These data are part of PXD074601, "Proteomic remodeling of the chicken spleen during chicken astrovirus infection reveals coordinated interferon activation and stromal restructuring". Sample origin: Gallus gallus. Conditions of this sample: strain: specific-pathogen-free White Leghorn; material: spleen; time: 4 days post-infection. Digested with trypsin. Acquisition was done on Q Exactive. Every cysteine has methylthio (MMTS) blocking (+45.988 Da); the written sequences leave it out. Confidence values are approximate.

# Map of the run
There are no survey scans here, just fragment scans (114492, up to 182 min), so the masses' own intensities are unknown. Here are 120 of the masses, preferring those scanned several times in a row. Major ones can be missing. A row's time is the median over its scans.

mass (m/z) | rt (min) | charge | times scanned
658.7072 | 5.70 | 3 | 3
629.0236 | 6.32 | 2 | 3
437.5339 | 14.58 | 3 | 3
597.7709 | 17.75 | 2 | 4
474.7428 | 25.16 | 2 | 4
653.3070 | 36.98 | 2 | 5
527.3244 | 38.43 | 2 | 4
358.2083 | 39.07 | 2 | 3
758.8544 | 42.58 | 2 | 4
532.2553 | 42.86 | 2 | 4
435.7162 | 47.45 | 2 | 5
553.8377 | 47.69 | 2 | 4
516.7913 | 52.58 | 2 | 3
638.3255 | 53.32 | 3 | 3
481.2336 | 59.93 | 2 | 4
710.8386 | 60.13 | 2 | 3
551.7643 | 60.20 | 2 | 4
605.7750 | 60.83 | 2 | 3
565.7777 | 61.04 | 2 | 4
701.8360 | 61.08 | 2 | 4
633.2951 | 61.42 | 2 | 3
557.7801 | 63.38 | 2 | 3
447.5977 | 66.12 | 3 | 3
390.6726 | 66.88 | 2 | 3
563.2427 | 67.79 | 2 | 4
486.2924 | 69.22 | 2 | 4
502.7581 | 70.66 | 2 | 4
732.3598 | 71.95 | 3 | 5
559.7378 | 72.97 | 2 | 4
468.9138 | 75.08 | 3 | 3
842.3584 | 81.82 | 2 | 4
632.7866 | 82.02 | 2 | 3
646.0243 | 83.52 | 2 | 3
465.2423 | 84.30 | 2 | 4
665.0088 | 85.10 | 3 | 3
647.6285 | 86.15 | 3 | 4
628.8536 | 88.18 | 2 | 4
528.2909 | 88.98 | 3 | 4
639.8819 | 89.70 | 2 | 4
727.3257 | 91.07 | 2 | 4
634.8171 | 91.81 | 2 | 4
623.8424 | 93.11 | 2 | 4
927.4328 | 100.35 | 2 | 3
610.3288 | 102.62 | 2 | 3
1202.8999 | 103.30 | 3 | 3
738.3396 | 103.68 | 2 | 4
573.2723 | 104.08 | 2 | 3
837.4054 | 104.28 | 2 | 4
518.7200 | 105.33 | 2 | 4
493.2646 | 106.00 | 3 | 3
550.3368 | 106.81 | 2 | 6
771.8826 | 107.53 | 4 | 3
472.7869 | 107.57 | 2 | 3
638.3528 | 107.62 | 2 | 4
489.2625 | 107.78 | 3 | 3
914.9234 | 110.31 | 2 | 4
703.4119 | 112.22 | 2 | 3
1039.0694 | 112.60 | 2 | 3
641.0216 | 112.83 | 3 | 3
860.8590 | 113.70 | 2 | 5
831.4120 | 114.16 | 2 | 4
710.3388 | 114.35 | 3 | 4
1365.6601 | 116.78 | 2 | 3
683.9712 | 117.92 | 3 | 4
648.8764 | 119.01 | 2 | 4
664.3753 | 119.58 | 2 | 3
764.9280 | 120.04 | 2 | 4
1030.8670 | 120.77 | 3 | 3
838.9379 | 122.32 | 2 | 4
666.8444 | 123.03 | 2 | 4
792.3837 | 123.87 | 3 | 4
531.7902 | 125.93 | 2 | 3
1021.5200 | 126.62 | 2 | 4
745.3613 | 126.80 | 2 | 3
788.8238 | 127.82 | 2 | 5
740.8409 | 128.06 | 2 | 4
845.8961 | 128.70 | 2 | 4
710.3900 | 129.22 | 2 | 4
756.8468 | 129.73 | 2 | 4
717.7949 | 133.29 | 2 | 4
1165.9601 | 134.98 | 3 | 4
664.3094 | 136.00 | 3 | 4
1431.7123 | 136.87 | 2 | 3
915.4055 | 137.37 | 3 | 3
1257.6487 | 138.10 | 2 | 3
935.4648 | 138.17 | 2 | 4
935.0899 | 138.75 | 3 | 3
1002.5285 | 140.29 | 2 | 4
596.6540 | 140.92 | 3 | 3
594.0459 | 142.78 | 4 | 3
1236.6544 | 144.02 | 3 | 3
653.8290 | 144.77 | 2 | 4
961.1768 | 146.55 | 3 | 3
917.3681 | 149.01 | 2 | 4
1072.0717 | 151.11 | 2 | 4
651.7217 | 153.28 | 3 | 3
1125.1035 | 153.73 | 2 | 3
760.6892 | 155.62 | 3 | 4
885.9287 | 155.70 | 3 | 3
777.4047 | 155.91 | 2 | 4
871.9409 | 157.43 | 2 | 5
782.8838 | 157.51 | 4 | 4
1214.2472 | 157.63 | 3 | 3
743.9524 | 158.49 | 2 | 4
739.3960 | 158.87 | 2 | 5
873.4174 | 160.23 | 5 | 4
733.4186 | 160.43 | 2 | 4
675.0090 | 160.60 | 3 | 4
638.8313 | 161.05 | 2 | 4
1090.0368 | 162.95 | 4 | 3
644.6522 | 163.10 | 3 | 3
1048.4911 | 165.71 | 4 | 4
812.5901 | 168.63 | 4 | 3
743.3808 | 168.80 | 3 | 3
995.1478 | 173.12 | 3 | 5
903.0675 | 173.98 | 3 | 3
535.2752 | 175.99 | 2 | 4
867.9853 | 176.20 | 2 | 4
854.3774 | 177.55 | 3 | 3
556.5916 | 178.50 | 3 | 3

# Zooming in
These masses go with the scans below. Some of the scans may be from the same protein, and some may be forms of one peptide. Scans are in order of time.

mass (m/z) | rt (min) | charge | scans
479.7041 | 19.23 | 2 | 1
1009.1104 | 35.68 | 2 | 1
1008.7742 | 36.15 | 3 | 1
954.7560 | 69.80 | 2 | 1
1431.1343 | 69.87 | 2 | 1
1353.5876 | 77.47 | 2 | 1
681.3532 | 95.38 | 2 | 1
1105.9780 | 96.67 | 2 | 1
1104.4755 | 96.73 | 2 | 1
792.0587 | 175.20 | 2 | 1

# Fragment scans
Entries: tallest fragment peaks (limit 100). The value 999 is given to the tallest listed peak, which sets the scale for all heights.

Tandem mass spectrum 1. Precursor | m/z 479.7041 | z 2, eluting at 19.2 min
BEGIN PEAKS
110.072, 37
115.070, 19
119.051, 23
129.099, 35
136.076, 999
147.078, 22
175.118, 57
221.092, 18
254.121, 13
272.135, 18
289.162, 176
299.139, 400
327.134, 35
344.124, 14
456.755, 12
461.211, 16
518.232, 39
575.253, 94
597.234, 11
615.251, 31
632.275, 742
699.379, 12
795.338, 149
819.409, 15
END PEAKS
What it could be:
1. YYGGGGDGGR (prob. 0.99)
From: Heterogeneous nuclear ribonucleoprotein L (LOC101749377, A0A8V0Y526)
Interpreted peaks: 175.12 (y1); 289.16 (y3); 461.21 (y5); 518.23 (y6); 575.25 (y7); 632.28 (y8); 795.34 (y9); 327.13 (b2); 272.14 (y3-NH3); 615.25 (y8-NH3); 299.14 (a2); 221.09 (internal YG); 136.08 (Y immonium)

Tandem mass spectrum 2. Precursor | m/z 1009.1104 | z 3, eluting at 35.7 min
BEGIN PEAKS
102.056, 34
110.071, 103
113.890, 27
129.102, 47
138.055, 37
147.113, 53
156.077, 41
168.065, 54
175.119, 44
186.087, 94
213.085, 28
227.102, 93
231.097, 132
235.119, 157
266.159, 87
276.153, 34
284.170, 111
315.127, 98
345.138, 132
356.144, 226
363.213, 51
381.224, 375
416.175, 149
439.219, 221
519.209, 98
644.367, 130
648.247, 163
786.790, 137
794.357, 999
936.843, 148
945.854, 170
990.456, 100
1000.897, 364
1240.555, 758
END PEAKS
What it could be:
1. TENAEPPPHGPGGPGGGGGAGAGGAENYDDPHK isolated at M+1 (prob. 0.60)
2. something unlisted (prob. 0.40)
From: Heterogeneous nuclear ribonucleoprotein L (LOC101749377, A0A8V0Y526), if the peptide is right
Interpreted peaks: 147.11 (y1); 284.17 (y2); 381.22 (y3); 1240.56 (y28++); 231.10 (b2); 345.14 (b3); 416.18 (b4); 129.10 (y1-H2O); 266.16 (y2-H2O); 363.21 (y3-H2O); 213.09 (b2-H2O); 186.09 (internal GGA); 315.13 (internal ENA); 102.06 (E immonium); 110.07 (H immonium)

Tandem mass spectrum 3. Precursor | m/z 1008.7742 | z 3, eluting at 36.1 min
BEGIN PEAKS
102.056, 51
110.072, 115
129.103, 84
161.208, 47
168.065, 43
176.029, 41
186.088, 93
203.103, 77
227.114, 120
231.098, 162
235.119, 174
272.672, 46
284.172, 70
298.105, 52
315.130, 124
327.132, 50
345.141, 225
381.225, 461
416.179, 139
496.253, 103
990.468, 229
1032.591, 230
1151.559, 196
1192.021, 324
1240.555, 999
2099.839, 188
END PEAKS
What it could be:
1. TENAEPPPHGPGGPGGGGGAGAGGAENYDDPHK (prob. 0.90)
From: Heterogeneous nuclear ribonucleoprotein L (LOC101749377, A0A8V0Y526)
Interpreted peaks: 284.17 (y2); 381.23 (y3); 496.25 (y4); 1192.02 (y27++); 1240.56 (y28++); 231.10 (b2); 345.14 (b3); 416.18 (b4); 129.10 (y1-H2O); 327.13 (b3-H2O); 203.10 (a2); 186.09 (internal NA); 235.12 (internal PH); 315.13 (internal ENA); 102.06 (E immonium); 110.07 (H immonium)

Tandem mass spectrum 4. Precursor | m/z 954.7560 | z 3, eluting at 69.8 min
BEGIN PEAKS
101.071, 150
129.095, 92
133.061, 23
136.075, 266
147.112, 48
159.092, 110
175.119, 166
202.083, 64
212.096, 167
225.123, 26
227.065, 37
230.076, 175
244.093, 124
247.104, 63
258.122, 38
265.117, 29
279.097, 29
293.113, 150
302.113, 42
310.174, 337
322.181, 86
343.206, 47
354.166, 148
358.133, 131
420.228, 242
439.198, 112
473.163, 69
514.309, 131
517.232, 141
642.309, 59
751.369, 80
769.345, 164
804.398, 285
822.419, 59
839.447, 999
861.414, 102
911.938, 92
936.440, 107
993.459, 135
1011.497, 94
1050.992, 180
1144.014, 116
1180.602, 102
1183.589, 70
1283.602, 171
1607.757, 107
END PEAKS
What it could be:
1. NDQDTWDYTNPNLSGQGDPGGNPNKR isolated at M+2 (prob. 0.99)
From: Heterogeneous nuclear ribonucleoprotein L (LOC101749377, A0A8V0Y526)
Interpreted peaks: 175.12 (y1); 514.31 (y4); 839.45 (y8); 420.23 (y8++); 1011.50 (y10); 1283.60 (y13); 642.31 (y13++); 1607.76 (y16); 804.40 (y16++); 861.41 (y17++); 911.94 (y18++); 993.46 (y19++); 1050.99 (y20++); 1144.01 (y21++); 230.08 (b2); 358.13 (b3); 473.16 (b4); 822.42 (y8-NH3); 202.08 (a2); 244.09 (internal DQ); 265.12 (internal YT); 279.10 (internal DY); 302.11 (internal WD); 101.07 (Q immonium); 136.08 (Y immonium); 159.09 (W immonium)

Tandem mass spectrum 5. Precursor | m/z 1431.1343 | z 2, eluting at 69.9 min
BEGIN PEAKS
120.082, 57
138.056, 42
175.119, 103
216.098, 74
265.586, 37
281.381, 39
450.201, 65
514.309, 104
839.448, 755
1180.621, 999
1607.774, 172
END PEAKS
What it could be:
1. NDQDTWDYTNPNLSGQGDPGGNPNKR isolated at M+1 (prob. 0.60)
2. something unlisted (prob. 0.40)
From: Heterogeneous nuclear ribonucleoprotein L (LOC101749377, A0A8V0Y526), if the peptide is right
Interpreted peaks: 175.12 (y1); 514.31 (y4); 839.45 (y8); 1607.77 (y16); 216.10 (internal TN)

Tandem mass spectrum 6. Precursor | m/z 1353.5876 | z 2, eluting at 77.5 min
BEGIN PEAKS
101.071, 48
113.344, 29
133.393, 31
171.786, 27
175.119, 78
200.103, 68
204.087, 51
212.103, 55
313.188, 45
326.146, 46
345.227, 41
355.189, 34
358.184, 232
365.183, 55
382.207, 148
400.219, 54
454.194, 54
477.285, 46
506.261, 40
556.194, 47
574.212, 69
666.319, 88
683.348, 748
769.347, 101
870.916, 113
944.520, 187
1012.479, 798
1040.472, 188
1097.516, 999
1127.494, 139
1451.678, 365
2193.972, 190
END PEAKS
What it could be:
1. NDQDTWDYTNPNLSGQGDPGGNPNK isolated at M+2 (prob. 0.60)
2. something unlisted (prob. 0.40)
From: Heterogeneous nuclear ribonucleoprotein L (LOC101749377, A0A8V0Y526), if the peptide is right
Interpreted peaks: 683.35 (y7); 1040.47 (y11); 1127.49 (y12); 1451.68 (y15); 574.21 (b5); 666.32 (y7-NH3); 556.19 (b5-H2O); 212.10 (internal PGG); 326.15 (internal NPN); 101.07 (Q immonium)

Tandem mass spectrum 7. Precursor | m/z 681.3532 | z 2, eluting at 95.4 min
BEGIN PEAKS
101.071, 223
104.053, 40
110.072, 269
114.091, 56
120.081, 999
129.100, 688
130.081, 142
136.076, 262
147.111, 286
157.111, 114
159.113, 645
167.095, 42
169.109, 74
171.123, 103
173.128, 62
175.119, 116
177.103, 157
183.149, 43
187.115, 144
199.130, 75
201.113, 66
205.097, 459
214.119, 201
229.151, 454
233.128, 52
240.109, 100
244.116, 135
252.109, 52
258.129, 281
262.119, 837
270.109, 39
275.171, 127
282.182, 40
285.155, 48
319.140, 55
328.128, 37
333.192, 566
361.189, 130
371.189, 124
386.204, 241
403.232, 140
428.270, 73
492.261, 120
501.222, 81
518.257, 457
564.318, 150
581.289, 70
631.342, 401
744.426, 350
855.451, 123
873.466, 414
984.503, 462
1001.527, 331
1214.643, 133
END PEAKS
What it could be:
1. FGGVQELLDQQK (prob. 0.99)
From: ADP-ribose glycohydrolase OARD1 (OARD1, A0A8V1ACI6)
Interpreted peaks: 147.11 (y1); 275.17 (y2); 403.23 (y3); 518.26 (y4); 631.34 (y5); 744.43 (y6); 873.47 (y7); 1001.53 (y8); 1214.64 (y11); 205.10 (b2); 262.12 (b3); 361.19 (b4); 386.20 (y3-NH3); 855.45 (y7-H2O); 984.50 (y8-NH3); 492.26 (y8-H2O++); 177.10 (a2); 333.19 (a4); 214.12 (internal GGV); 285.16 (internal GVQ); 101.07 (Q immonium); 120.08 (F immonium)

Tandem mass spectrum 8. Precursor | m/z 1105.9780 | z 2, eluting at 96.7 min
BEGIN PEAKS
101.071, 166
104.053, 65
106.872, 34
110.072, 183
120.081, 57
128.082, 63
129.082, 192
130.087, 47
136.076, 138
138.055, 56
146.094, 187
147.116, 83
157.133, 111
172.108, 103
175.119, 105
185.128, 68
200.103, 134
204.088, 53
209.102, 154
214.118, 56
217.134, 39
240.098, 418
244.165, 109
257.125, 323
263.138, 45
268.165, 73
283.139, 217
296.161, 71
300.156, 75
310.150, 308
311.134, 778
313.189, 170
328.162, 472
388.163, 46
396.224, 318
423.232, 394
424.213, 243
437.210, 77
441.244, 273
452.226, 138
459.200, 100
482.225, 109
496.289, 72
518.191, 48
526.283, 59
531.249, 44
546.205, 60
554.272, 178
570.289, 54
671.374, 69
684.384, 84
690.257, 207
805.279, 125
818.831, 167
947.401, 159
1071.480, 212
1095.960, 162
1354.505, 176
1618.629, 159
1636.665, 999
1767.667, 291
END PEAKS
What it could be:
1. QQAIMPGQSYGLEDGSCSYK isolated at M+3 (prob. 0.90)
From: Heterogeneous nuclear ribonucleoprotein L (LOC101749377, A0A8V0Y526)
Interpreted peaks: 147.12 (y1); 546.21 (y4); 690.26 (y6); 805.28 (y7); 1354.51 (y12); 1636.67 (y15); 818.83 (y15++); 1767.67 (y16); 257.13 (b2); 328.16 (b3); 441.24 (b4); 130.09 (y1-NH3); 1618.63 (y15-H2O); 240.10 (b2-NH3); 310.15 (b3-H2O); 311.13 (b3-NH3); 423.23 (b4-H2O); 424.21 (b4-NH3); 554.27 (b5-H2O); 101.07 (a1); 1095.96 (p-NH3++); 157.13 (internal AI-CO); 172.11 (internal QA-CO); 185.13 (internal AI); 200.10 (internal QA); 283.14 (internal PGQ); 300.16 (internal GLE); 313.19 (internal QAI); 104.05 (M immonium); 136.08 (Y immonium)

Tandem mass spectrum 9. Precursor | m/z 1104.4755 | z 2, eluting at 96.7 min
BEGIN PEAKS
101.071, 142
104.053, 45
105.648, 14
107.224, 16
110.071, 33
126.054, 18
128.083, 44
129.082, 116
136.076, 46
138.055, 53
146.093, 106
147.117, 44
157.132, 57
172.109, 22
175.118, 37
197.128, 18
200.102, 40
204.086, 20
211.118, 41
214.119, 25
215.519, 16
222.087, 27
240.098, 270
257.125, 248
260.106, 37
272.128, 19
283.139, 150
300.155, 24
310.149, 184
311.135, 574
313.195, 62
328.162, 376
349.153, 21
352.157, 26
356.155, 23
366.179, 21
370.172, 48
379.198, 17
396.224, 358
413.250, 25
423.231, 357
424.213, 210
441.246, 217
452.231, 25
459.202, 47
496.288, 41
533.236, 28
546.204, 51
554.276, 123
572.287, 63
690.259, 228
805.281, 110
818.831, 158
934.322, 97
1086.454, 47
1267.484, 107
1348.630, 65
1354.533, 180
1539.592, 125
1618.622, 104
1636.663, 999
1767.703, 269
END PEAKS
What it could be:
1. QQAIMPGQSYGLEDGSCSYK (prob. 0.99)
From: Heterogeneous nuclear ribonucleoprotein L (LOC101749377, A0A8V0Y526)
Interpreted peaks: 546.20 (y4); 690.26 (y6); 805.28 (y7); 934.32 (y8); 1354.53 (y12); 1636.66 (y15); 818.83 (y15++); 1767.70 (y16); 257.13 (b2); 328.16 (b3); 441.25 (b4); 572.29 (b5); 379.20 (y3-H2O); 240.10 (b2-NH3); 310.15 (b3-H2O); 311.14 (b3-NH3); 423.23 (b4-H2O); 554.28 (b5-H2O); 101.07 (a1); 413.25 (a4); 172.11 (internal QA-CO); 200.10 (internal QA); 283.14 (internal PGQ); 300.16 (internal GLE); 370.17 (internal PGQS); 533.24 (internal PGQSY); 104.05 (M immonium); 136.08 (Y immonium)

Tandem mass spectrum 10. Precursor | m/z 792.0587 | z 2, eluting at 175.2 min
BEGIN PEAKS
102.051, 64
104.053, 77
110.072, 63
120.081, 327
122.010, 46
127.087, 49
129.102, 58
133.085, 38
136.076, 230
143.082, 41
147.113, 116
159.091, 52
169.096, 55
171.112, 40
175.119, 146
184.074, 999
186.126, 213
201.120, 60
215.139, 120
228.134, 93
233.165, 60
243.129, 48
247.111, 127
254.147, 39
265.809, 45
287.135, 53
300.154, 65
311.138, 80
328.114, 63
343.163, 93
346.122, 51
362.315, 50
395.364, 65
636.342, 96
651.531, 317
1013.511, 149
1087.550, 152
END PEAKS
What it could be: unknown

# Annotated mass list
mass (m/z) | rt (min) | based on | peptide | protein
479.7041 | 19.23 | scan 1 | YYGGGGDGGR | Heterogeneous nuclear ribonucleoprotein L (A0A8V0Y526)
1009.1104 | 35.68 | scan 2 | TENAEPPPHGPGGPGGGGGAGAGGAENYDDPHK isolated at M+1 (uncertain) | Heterogeneous nuclear ribonucleoprotein L (A0A8V0Y526), if the peptide is right
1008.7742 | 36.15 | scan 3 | TENAEPPPHGPGGPGGGGGAGAGGAENYDDPHK | Heterogeneous nuclear ribonucleoprotein L (A0A8V0Y526)
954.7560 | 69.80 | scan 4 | NDQDTWDYTNPNLSGQGDPGGNPNKR isolated at M+2 | Heterogeneous nuclear ribonucleoprotein L (A0A8V0Y526)
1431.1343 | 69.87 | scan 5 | NDQDTWDYTNPNLSGQGDPGGNPNKR isolated at M+1 (uncertain) | Heterogeneous nuclear ribonucleoprotein L (A0A8V0Y526), if the peptide is right
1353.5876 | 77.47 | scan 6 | NDQDTWDYTNPNLSGQGDPGGNPNK isolated at M+2 (uncertain) | Heterogeneous nuclear ribonucleoprotein L (A0A8V0Y526), if the peptide is right
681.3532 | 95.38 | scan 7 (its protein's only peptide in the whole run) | FGGVQELLDQQK | OARD1 (rests on one peptide)
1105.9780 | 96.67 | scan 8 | QQAIMPGQSYGLEDGSCSYK isolated at M+3 | Heterogeneous nuclear ribonucleoprotein L (A0A8V0Y526)
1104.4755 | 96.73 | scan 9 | QQAIMPGQSYGLEDGSCSYK | Heterogeneous nuclear ribonucleoprotein L (A0A8V0Y526)
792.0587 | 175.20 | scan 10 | unknown | -

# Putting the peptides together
- Scans 1, 3, 4, 8 and 9: 4 peptides of Heterogeneous nuclear ribonucleoprotein L (LOC101749377, A0A8V0Y526). These scans cover residues 17-26, 33-65, 246-271 and 424-443 of its 568 residues. Scans 2, 5 and 6 may belong here too.